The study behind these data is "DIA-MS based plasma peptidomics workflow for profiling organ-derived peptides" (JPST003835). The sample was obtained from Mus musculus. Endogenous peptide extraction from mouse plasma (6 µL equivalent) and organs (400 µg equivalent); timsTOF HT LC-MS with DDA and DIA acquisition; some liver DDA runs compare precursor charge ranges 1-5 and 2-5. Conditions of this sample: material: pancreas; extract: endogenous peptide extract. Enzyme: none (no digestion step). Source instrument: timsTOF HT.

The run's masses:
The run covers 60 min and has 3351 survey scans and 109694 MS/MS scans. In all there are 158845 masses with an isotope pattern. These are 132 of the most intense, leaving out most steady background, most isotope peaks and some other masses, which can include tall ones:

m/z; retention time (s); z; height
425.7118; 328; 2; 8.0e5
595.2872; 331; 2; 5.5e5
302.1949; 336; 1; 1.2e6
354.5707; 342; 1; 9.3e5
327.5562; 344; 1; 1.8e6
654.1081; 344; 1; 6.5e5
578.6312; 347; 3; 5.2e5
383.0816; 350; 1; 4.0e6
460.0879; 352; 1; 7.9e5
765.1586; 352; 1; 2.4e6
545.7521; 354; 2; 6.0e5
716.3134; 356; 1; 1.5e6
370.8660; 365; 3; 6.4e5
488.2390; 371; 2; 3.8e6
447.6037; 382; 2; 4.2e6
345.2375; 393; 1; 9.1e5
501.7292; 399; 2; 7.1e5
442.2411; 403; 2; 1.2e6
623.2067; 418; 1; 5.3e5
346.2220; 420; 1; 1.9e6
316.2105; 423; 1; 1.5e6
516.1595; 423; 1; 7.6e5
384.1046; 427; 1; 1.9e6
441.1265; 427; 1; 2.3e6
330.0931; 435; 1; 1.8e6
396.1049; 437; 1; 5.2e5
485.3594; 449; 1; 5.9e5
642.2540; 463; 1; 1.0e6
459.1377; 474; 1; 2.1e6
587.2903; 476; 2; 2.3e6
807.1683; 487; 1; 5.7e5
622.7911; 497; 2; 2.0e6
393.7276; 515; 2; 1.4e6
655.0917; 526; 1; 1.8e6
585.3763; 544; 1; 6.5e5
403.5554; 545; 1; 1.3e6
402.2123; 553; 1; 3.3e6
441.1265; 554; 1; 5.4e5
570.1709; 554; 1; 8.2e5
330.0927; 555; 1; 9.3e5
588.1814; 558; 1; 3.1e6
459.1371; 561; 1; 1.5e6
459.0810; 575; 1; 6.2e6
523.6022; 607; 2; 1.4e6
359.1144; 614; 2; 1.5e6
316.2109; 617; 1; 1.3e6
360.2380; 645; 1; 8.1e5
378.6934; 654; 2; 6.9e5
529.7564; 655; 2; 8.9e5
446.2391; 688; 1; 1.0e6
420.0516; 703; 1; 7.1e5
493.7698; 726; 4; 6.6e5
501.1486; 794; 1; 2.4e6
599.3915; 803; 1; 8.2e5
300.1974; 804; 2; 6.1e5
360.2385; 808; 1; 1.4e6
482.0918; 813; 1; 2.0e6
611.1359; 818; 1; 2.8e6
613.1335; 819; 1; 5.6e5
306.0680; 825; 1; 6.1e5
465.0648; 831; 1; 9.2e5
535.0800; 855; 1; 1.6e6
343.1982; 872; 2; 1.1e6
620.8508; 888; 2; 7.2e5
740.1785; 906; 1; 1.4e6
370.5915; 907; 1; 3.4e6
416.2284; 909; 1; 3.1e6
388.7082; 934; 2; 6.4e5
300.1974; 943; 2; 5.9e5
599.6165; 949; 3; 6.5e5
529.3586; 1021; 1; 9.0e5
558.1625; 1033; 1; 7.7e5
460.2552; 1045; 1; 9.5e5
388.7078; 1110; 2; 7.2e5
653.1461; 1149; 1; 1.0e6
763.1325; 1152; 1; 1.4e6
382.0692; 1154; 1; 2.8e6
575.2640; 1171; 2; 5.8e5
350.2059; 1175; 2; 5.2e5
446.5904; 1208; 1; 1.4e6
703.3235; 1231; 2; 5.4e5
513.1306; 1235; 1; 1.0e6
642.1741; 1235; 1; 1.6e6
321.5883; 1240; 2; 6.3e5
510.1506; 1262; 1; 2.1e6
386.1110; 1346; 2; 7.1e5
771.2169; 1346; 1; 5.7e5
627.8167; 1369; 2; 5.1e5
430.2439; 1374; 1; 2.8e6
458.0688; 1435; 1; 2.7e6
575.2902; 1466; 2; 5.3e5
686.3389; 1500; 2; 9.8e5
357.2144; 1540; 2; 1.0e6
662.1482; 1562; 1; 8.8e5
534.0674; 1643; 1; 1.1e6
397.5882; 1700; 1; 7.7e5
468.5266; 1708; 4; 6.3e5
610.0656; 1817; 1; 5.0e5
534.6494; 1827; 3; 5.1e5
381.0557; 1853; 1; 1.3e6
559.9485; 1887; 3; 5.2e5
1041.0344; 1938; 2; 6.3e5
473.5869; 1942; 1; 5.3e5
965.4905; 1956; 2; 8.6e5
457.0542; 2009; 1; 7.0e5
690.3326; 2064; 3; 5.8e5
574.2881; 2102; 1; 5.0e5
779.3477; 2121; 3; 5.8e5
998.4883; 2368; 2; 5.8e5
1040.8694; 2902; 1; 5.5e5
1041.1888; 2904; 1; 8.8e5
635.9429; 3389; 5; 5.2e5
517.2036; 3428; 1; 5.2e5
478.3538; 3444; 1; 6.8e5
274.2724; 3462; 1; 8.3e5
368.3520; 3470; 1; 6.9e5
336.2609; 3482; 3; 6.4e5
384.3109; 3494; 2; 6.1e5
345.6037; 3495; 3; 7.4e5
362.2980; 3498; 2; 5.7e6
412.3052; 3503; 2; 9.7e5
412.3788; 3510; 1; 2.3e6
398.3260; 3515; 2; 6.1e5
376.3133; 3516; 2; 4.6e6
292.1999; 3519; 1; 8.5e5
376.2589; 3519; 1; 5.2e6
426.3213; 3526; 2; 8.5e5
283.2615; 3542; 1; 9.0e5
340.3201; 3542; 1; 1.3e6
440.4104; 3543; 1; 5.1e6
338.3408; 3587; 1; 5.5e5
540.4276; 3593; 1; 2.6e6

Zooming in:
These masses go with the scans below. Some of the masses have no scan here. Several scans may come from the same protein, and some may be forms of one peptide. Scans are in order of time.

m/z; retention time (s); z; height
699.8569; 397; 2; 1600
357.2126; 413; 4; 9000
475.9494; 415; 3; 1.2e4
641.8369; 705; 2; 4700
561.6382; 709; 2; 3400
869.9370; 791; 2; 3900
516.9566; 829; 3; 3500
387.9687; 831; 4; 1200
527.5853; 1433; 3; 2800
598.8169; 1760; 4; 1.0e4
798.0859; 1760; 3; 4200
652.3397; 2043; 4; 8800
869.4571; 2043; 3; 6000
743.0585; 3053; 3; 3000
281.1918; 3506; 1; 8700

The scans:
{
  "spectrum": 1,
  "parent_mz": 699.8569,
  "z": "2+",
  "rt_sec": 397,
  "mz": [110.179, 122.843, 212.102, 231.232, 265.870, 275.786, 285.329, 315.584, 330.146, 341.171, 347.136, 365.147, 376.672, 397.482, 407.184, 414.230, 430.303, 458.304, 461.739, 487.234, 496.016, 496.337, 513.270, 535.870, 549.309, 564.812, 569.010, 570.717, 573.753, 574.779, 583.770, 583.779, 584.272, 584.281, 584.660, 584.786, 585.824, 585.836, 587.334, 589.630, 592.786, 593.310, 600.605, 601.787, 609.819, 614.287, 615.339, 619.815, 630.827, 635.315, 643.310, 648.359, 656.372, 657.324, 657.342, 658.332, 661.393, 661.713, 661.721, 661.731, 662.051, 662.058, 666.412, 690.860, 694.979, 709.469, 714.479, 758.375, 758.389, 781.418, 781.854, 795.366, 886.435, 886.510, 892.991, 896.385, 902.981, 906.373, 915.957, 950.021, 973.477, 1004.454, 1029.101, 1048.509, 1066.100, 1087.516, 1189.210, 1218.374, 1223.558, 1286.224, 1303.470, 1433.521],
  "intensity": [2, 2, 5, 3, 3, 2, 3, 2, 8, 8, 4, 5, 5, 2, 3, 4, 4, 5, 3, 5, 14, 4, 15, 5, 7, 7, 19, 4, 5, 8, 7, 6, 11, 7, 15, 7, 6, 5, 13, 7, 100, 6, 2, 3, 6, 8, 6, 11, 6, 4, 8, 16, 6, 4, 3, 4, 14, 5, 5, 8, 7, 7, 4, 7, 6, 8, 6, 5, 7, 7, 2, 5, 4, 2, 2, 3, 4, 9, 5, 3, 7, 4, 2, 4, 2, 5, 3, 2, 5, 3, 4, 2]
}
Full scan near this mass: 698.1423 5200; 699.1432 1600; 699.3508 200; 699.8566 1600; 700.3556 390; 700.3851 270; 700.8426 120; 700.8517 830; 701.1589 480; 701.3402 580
Best candidate: ITPNSGATGNNAGPK
Conf.: 99%
Protein: Protein NDRG1 (Ndrg1, Q62433)
Annotated peaks:
657.32 → y7
758.38 → y8
886.44 → y10
973.48 → y11
487.23 → y11^2
1087.52 → y12
592.79 → y13^2
643.31 → y14^2
513.27 → b5
583.78 → y13-H2O^2
584.27 → y13-NH3^2
690.86 → parent-H2O^2
584.28 → y13-H2O^2 iso1
584.79 → y13-H2O^2 iso2

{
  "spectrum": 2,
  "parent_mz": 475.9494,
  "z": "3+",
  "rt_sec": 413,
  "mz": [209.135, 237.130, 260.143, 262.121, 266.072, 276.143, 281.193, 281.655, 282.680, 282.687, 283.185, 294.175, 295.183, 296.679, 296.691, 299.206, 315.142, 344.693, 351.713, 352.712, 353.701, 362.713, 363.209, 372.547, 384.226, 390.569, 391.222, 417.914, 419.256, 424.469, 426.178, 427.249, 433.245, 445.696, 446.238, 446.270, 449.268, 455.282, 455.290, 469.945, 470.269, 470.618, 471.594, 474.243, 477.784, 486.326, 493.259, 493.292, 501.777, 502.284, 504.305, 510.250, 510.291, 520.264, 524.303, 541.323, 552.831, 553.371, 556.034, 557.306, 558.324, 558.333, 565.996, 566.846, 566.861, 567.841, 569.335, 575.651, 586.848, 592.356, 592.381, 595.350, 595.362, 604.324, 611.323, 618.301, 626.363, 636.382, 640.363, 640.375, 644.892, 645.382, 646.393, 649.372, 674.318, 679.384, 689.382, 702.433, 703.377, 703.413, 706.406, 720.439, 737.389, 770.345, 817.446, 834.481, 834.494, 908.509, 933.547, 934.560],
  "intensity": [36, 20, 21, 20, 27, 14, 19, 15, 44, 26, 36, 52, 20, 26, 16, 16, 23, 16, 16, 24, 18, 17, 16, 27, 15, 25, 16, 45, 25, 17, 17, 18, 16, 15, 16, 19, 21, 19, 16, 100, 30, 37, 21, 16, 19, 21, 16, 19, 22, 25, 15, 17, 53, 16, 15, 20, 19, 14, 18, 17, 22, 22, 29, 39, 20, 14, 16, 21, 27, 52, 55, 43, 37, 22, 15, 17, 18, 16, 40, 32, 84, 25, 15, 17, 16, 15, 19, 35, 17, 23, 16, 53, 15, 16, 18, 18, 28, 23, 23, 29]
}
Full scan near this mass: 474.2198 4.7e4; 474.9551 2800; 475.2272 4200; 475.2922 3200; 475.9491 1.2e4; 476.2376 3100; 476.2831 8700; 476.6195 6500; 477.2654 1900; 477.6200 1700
Best candidate: HVGKAVNQGKIFK
Conf.: 99%
Protein: Elongation factor 1-gamma (Eef1g, Q9D8N0)
Annotated peaks:
592.38 → y5
296.69 → y5^2
720.44 → y6
834.48 → y7
933.55 → y8
566.85 → y10^2
595.36 → y11^2
644.89 → y12^2
237.13 → b2
493.29 → b5
592.36 → b6
296.68 → b6^2
706.41 → b7
353.70 → b7^2
446.24 → b9^2
510.29 → b10^2
640.36 → b12^2
703.41 → y6-NH3
558.33 → y10-NH3^2
586.85 → y11-NH3^2
636.38 → y12-NH3^2
276.14 → b3-H2O
689.38 → b7-NH3
344.69 → b7-H2O^2
817.45 → b8-NH3
501.78 → b10-NH3^2
558.32 → b11-NH3^2
469.95 → parent-H2O^3
470.27 → parent-NH3^3
299.21 → internal KAV

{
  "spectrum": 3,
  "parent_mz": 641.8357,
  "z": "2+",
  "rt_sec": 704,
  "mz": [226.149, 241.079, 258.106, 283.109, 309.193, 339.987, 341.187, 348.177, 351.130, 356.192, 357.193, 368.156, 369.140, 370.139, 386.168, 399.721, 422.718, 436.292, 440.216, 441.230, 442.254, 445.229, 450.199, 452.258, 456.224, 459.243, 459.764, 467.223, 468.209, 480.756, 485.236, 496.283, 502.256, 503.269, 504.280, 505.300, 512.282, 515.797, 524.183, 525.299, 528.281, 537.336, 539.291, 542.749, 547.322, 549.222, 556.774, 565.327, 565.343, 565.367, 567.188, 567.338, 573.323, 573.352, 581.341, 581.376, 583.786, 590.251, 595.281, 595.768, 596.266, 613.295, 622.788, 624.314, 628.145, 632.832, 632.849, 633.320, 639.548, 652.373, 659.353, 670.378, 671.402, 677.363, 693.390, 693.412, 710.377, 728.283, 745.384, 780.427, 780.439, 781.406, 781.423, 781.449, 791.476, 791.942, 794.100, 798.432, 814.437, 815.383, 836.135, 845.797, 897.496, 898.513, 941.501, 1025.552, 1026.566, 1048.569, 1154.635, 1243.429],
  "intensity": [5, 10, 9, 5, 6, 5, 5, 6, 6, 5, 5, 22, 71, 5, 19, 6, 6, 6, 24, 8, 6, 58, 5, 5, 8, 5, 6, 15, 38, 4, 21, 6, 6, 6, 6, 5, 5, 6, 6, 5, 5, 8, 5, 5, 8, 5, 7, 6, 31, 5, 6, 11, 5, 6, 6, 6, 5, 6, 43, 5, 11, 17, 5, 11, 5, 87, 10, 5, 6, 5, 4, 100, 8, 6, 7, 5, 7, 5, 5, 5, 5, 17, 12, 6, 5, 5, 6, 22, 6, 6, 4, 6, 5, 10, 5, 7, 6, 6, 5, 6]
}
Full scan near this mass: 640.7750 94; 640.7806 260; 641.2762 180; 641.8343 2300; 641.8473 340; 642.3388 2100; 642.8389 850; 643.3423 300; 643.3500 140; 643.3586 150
Best candidate: QEQVQPKPLES
Conf.: 99%
Protein: Apolipoprotein A-IV (Apoa4, P06728)
Annotated peaks:
348.18 → y3
445.23 → y4
573.32 → y5
670.38 → y6
798.43 → y7
399.72 → y7^2
897.50 → y8
1025.55 → y9
258.11 → b2
386.17 → b3
485.24 → b4
613.30 → b5
1048.57 → b9
652.37 → y6-H2O
780.43 → y7-H2O
781.41 → y7-NH3
504.28 → y9-H2O^2
241.08 → b2-NH3
368.16 → b3-H2O
369.14 → b3-NH3
467.22 → b4-H2O
468.21 → b4-NH3
595.28 → b5-H2O
596.27 → b5-NH3
459.24 → b8-H2O^2
515.80 → b9-H2O^2
632.83 → parent-H2O^2
633.32 → parent-NH3^2
356.19 → internal QVQ
436.29 → internal PKPL

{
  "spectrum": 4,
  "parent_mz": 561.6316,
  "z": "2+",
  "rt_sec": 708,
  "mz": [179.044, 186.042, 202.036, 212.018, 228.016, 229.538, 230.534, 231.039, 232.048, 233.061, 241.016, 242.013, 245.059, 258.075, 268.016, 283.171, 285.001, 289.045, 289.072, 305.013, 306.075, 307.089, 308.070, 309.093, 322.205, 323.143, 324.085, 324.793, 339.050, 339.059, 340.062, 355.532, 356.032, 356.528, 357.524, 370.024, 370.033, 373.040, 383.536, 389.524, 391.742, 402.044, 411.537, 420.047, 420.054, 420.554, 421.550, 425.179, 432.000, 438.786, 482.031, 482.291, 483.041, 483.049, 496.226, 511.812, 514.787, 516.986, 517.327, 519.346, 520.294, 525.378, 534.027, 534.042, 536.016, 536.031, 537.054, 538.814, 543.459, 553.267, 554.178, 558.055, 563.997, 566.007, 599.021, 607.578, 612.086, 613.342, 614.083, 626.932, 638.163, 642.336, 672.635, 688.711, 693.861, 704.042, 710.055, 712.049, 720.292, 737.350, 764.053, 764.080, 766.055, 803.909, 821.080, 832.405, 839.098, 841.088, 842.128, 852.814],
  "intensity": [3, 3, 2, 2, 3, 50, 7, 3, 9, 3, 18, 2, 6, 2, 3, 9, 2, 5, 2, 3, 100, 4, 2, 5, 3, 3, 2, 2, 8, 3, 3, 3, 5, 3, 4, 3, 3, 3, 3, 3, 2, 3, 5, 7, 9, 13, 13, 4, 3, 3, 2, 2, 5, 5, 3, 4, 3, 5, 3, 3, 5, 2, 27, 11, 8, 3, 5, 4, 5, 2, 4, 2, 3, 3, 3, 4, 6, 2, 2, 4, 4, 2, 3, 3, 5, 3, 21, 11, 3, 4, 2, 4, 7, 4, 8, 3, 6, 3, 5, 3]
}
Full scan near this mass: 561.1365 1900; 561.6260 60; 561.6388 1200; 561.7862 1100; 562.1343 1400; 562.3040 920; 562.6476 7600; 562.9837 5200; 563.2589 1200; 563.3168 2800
Best candidate: unassigned

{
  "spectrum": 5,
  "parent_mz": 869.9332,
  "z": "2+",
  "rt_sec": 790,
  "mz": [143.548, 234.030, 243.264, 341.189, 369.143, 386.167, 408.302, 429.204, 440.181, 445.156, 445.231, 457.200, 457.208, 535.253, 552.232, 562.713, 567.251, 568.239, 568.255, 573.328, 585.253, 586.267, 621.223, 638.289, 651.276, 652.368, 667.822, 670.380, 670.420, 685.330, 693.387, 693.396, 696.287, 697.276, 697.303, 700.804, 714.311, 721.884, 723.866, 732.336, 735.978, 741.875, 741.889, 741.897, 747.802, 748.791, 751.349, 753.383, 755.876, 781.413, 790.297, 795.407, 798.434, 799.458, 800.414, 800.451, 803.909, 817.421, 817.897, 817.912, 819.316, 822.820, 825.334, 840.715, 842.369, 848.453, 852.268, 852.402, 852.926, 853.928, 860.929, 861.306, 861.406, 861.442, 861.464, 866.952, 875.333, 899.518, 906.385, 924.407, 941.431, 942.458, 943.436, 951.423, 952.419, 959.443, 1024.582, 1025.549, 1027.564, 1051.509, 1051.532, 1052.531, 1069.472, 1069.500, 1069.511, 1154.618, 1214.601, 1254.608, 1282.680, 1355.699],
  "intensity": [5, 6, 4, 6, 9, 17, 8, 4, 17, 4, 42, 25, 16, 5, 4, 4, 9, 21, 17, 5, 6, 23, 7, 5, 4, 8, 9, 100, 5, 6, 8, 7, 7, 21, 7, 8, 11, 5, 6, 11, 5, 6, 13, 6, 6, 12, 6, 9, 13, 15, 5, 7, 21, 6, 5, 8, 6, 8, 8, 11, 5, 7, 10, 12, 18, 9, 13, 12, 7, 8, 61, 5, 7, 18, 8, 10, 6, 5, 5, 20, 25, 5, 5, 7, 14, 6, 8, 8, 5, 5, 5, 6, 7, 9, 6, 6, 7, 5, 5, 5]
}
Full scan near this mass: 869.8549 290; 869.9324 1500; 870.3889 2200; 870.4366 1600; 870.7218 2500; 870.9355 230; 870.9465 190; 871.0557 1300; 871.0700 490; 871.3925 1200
Compared with scan 3, the neutral mass is about 456.20 Da heavier. Shared peaks include that scan's b3, y4, y5, y6, y7 and y9. Shifted by that mass: scan 3's b2 to 714.31 (b6 here), b4 to 941.43 (b8 here), b5 to 1069.50 (b9 here).
Best candidate: QEQAQEQVQPKPLES
Conf.: 99%
Protein: Apolipoprotein A-IV (Apoa4, P06728)
Annotated peaks:
445.23 → y4
573.33 → y5
670.38 → y6
798.43 → y7
1025.55 → y9
1154.62 → y10
1282.68 → y11
386.17 → b3
457.20 → b4
585.25 → b5
714.31 → b6
842.37 → b7
941.43 → b8
1069.50 → b9
817.42 → b14^2
652.37 → y6-H2O
781.41 → y7-NH3
369.14 → b3-NH3
440.18 → b4-NH3
567.25 → b5-H2O
568.24 → b5-NH3
696.29 → b6-H2O
697.28 → b6-NH3
825.33 → b7-NH3
924.41 → b8-NH3
860.93 → parent-H2O^2
861.41 → parent-NH3^2
457.21 → internal EQAQ

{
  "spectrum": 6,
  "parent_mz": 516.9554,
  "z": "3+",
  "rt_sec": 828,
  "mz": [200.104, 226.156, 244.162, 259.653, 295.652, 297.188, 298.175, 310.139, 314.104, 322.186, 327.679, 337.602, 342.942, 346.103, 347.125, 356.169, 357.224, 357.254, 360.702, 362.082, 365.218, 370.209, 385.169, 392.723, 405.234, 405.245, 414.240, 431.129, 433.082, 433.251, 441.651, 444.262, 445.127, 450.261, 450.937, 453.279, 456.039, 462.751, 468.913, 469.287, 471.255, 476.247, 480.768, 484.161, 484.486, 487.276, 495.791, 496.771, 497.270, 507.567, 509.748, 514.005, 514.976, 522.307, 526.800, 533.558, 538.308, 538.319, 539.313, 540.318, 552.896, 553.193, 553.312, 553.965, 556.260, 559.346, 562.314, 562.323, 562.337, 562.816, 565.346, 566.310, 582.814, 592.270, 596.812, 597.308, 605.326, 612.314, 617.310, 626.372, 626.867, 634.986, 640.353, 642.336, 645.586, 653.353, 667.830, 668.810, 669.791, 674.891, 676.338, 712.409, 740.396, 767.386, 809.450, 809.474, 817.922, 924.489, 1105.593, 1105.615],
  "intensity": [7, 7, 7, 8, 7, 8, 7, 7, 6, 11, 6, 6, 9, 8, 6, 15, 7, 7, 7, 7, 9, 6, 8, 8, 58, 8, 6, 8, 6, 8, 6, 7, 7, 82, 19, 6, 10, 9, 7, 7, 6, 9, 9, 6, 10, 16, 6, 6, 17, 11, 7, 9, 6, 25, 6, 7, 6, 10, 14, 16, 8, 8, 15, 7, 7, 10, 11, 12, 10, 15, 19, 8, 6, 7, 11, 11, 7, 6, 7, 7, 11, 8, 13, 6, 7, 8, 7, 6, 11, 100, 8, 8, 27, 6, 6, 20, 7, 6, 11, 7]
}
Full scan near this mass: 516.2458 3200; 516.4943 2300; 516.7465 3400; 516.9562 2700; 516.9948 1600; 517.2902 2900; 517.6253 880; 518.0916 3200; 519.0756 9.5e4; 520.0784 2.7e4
Best candidate: AEPKAKDPFAHLPK
Conf.: 99%
Protein: Elongation factor 1-gamma (Eef1g, Q9D8N0)
Annotated peaks:
244.16 → y2
357.25 → y3
565.35 → y5
712.41 → y6
809.47 → y7
405.23 → y7^2
924.49 → y8
462.75 → y8^2
526.80 → y9^2
562.31 → y10^2
626.37 → y11^2
674.89 → y12^2
450.26 → y12^3
497.27 → b5
740.40 → b7
596.81 → b11^2
653.35 → b12^2
226.16 → y2-H2O
1105.62 → y10-H2O
553.31 → y10-H2O^2
322.19 → internal AHL
540.32 → internal PKAKD
566.31 → internal PFAHL
562.82 → y10^2 iso1
597.31 → b11^2 iso1

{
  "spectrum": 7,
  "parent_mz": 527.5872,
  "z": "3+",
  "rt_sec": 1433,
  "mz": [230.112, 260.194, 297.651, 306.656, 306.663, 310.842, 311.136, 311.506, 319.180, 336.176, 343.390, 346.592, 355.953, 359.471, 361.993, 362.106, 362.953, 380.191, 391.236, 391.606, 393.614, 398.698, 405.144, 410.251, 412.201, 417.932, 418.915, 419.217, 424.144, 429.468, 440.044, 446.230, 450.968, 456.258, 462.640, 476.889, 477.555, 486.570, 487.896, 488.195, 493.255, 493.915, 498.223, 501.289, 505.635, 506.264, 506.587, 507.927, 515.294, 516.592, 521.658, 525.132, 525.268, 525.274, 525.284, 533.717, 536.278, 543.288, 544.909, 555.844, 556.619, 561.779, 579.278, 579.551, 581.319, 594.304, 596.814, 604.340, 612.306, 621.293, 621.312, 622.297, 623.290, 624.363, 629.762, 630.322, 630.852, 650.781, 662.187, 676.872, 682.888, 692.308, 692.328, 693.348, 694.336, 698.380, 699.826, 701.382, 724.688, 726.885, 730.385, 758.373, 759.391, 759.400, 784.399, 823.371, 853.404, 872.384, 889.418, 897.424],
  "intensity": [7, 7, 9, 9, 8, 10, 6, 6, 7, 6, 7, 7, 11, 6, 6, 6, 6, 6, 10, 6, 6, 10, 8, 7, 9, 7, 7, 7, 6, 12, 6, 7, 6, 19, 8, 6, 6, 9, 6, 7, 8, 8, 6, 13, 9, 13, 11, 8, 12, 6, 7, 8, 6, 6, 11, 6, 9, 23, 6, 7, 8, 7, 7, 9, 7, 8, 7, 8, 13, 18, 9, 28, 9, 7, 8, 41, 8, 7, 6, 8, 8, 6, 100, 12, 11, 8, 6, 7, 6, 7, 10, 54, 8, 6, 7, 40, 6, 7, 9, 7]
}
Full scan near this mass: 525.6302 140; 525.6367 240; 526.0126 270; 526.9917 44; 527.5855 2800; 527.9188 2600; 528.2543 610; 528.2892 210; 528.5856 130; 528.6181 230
Best candidate: DARLSSQMADDMLK
Conf.: 99%
Protein: 2-amino-3-ketobutyrate coenzyme A ligase, mitochondrial (Gcat, O88986)
Annotated peaks:
260.19 → y2
391.24 → y3
506.26 → y4
621.29 → y5
692.33 → y6
823.37 → y7
456.26 → b4
543.29 → b5
630.32 → b6
758.37 → b7
889.42 → b8
525.27 → b5-H2O
612.31 → b6-H2O
306.66 → b6-H2O^2
872.38 → b8-NH3
515.29 → a5
730.39 → a7

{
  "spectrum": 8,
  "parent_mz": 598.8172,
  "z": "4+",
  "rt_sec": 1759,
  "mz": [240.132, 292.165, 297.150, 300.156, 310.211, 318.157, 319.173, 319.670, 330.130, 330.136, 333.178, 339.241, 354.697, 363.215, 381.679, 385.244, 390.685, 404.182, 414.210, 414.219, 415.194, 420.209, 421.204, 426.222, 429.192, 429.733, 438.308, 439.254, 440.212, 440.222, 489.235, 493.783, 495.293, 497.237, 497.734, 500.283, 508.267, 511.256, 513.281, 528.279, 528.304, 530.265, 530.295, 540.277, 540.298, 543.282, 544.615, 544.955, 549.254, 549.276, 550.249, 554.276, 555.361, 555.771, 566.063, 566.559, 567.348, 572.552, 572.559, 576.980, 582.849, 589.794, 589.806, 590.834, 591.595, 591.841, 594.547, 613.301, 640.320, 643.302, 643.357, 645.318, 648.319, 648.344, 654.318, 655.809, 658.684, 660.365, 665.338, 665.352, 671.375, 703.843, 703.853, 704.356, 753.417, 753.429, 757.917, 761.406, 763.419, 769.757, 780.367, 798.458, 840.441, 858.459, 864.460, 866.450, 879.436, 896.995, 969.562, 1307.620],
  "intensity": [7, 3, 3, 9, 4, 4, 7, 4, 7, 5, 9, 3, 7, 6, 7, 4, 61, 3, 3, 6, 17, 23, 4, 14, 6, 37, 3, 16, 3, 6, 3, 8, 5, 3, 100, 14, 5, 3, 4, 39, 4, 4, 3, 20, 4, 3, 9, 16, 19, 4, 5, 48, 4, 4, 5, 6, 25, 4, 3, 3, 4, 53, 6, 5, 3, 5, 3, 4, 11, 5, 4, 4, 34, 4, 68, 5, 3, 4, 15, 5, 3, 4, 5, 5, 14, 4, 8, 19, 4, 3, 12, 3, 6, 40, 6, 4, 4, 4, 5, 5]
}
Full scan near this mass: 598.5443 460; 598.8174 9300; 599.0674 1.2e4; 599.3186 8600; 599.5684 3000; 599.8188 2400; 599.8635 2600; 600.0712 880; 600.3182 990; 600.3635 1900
Best candidate: (+42.01)-SRELHDVDLAEVKPLVEKGES
Conf.: 99%
Protein: Protein NDRG1 (Ndrg1, Q62433)
Annotated peaks:
420.21 → y4
549.25 → y5
648.32 → y6
761.41 → y7
858.46 → y8
429.73 → y8^2
493.78 → y9^2
643.36 → y12^2
864.46 → y16^2
566.56 → y20^4
415.19 → b3
528.28 → b4
665.34 → b5
333.18 → b5^2
780.37 → b6
390.69 → b6^2
879.44 → b7
440.22 → b7^2
497.73 → b8^2
554.28 → b9^2
589.79 → b10^2
1307.62 → b11
654.32 → b11^2
703.85 → b12^2
544.62 → b14^3
840.44 → y8-H2O
511.26 → b4-NH3
381.68 → b6-H2O^2
645.32 → b11-H2O^2
500.28 → a4
300.16 → internal DLA
310.21 → internal PLV
330.13 → internal DVD
339.24 → internal KPL
438.31 → internal VKPL
439.25 → internal PLVE
567.35 → internal PLVEK
544.96 → b14^3 iso1
704.36 → b12^2 iso1

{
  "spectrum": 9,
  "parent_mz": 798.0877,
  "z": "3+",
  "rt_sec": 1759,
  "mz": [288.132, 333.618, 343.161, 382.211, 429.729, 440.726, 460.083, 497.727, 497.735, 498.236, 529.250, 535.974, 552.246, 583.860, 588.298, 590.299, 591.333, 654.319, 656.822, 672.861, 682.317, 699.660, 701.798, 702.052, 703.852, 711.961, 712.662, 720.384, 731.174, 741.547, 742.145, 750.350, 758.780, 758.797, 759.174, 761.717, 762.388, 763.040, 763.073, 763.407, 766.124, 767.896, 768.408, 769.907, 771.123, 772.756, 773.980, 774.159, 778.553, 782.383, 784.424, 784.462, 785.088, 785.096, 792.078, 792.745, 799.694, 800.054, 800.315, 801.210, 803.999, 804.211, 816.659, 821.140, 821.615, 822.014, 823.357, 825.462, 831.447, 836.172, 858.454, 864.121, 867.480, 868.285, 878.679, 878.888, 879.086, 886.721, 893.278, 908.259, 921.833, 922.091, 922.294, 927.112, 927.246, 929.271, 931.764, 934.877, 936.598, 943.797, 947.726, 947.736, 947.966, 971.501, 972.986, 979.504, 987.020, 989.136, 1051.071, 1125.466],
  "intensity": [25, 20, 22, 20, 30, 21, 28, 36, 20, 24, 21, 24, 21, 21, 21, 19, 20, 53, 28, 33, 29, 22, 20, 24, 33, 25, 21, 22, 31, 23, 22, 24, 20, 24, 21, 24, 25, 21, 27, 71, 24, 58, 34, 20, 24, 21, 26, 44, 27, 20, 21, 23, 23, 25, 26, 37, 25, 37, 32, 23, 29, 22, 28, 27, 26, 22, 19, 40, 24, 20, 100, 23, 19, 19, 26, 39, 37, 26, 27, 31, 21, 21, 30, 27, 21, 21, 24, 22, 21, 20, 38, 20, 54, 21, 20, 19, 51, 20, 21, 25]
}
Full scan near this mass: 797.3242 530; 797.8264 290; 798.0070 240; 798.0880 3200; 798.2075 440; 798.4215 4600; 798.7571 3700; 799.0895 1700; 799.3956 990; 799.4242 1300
The same neutral mass as scan 8, in a different charge state and at about the same time. Shared peaks include that scan's b8^2, b11^2, b12^2, y8 and y8^2.
Best candidate: (+42.01)-SRELHDVDLAEVKPLVEKGES
Conf.: 70%
Other contenders: something unlisted - 30%
Protein: Protein NDRG1 (Ndrg1, Q62433), if the peptide is right
Annotated peaks:
858.45 → y8
429.73 → y8^2
497.74 → b8^2
654.32 → b11^2
703.85 → b12^2
767.90 → b13^2
987.02 → b17^2
1051.07 → b18^2
792.08 → parent-H2O^3
498.24 → b8^2 iso1

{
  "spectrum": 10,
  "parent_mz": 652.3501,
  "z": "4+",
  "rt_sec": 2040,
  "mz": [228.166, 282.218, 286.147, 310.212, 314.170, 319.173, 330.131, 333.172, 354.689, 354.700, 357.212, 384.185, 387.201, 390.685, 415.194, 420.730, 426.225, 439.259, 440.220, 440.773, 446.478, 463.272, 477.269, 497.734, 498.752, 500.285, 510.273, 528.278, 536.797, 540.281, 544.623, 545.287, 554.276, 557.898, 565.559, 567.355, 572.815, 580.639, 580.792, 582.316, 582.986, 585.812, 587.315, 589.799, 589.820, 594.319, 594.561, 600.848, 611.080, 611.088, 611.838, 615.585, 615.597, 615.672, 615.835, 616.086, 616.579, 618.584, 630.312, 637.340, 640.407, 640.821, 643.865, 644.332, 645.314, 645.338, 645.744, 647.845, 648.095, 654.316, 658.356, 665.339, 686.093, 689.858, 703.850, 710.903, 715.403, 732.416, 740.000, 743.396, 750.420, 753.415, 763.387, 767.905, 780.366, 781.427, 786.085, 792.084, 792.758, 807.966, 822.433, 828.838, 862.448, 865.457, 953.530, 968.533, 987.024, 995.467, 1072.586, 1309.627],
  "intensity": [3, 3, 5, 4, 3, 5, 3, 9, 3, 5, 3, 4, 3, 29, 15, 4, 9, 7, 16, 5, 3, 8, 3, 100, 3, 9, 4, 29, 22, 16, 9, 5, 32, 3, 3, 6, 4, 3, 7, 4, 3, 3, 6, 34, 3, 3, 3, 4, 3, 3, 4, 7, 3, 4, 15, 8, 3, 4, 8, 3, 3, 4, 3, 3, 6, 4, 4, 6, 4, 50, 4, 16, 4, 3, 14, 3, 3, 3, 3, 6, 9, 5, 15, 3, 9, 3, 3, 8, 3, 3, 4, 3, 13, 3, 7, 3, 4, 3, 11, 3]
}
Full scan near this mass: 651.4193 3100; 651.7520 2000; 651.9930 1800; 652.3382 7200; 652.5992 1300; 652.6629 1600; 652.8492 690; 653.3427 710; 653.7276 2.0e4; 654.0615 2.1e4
Compared with scan 8, this peptide measures about 214.13 Da heavier. Shared peaks include that scan's b6^2, b7^2, b8^2, b9^2, b10^2, b11^2, b12^2 and b14^3. Shifted by that mass, divided by the ion's charge: that scan's y5 to 763.39 (y7 here), y6 to 862.45 (y8 here), y8 to 1072.59 (y10 here), y8^2 to 536.80 (y10^2 here), y9^2 to 600.85 (y11^2 here).
Best candidate: (+42.01)-SRELHDVDLAEVKPLVEKGESIT
Conf.: 99%
Protein: Protein NDRG1 (Ndrg1, Q62433)
Annotated peaks:
763.39 → y7
862.45 → y8
1072.59 → y10
536.80 → y10^2
600.85 → y11^2
750.42 → y14^2
286.15 → b2
415.19 → b3
528.28 → b4
665.34 → b5
333.17 → b5^2
780.37 → b6
390.69 → b6^2
440.22 → b7^2
497.73 → b8^2
554.28 → b9^2
589.80 → b10^2
654.32 → b11^2
703.85 → b12^2
767.91 → b13^2
544.62 → b14^3
582.32 → b15^3
987.02 → b17^2
658.36 → b17^3
792.08 → b21^3
510.27 → b4-H2O
580.79 → b10-H2O^2
645.31 → b11-H2O^2
387.20 → a3
500.29 → a4
637.34 → a5
647.85 → parent-H2O^4
648.10 → parent-NH3^4
310.21 → internal PLV
314.17 → internal LAE
330.13 → internal DVD
357.21 → internal EVK
439.26 → internal PLVE
567.36 → internal PLVEK

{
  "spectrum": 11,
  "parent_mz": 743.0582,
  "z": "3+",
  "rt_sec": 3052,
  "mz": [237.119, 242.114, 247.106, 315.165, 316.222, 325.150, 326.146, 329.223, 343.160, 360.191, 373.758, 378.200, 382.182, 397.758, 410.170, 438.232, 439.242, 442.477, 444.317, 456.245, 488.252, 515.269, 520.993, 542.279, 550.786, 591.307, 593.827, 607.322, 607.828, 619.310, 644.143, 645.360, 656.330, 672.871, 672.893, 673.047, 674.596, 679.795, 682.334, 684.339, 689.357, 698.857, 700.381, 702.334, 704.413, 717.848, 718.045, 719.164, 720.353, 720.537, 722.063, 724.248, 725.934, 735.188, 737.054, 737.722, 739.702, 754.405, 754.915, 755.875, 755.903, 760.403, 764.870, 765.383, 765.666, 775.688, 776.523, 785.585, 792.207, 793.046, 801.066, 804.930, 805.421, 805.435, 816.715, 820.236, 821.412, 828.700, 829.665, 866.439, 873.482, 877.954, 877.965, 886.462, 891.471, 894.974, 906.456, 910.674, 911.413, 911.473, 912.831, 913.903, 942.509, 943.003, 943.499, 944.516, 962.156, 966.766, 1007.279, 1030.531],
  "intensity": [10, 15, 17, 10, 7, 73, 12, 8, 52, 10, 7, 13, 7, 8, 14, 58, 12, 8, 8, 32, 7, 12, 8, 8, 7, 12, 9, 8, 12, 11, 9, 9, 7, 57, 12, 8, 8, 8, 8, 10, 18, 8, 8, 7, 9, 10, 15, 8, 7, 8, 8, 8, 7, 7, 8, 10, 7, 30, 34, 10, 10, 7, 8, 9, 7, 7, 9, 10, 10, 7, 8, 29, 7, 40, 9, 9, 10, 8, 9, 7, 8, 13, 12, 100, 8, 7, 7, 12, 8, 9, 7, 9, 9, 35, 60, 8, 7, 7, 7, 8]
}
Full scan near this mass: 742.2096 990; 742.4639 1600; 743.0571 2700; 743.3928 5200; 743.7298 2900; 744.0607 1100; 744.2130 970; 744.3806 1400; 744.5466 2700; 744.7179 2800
Best candidate: (+42.01)-AAGTLYTYPENWRAFKALI
Conf.: 90%
Protein: Elongation factor 1-gamma (Eef1g, Q9D8N0)
Annotated peaks:
316.22 → y3
444.32 → y4
672.87 → y11^2
754.41 → y12^2
804.93 → y13^2
886.46 → y14^2
943.00 → y15^2
242.11 → b3
343.16 → b4
456.25 → b5
619.31 → b6
720.35 → b7
877.95 → y14-NH3^2
325.15 → b4-H2O
438.23 → b5-H2O
315.17 → a4
737.05 → parent-H2O^3
360.19 → internal TLY-H2O
378.20 → internal TLY
805.44 → y13^2 iso1
943.50 → y15^2 iso1

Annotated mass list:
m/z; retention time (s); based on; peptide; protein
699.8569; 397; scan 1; ITPNSGATGNNAGPK; Ndrg1
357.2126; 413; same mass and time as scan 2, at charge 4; HVGKAVNQGKIFK; Eef1g
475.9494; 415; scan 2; HVGKAVNQGKIFK; Eef1g
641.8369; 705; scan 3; QEQVQPKPLES; Apoa4
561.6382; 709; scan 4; not assigned; -
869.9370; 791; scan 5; QEQAQEQVQPKPLES; Apoa4
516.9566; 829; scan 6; AEPKAKDPFAHLPK; Eef1g
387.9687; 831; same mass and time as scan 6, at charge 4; AEPKAKDPFAHLPK; Eef1g
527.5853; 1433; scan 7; DARLSSQMADDMLK; Gcat
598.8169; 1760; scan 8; (+42.01)-SRELHDVDLAEVKPLVEKGES; Ndrg1
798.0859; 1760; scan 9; (+42.01)-SRELHDVDLAEVKPLVEKGES (uncertain); Ndrg1, if the peptide is right
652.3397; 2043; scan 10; (+42.01)-SRELHDVDLAEVKPLVEKGESIT; Ndrg1
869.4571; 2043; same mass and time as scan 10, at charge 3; (+42.01)-SRELHDVDLAEVKPLVEKGESIT; Ndrg1
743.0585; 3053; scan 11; (+42.01)-AAGTLYTYPENWRAFKALI; Eef1g
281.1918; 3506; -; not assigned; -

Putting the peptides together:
- Scans 1, 8 and 10: 3 peptides of Protein NDRG1 (Ndrg1, Q62433). These scans cover residues 2-24 and 374-388 of its 394 residues. Scan 9 may belong here too.
- Scans 2, 6 and 11: 3 peptides of Elongation factor 1-gamma (Eef1g, Q9D8N0). These scans cover residues 2-20, 272-285 and 425-437 of its 437 residues.
- Scans 3 and 5: 2 peptides of Apolipoprotein A-IV (Apoa4, P06728). These scans cover residues 381-395 of its 395 residues.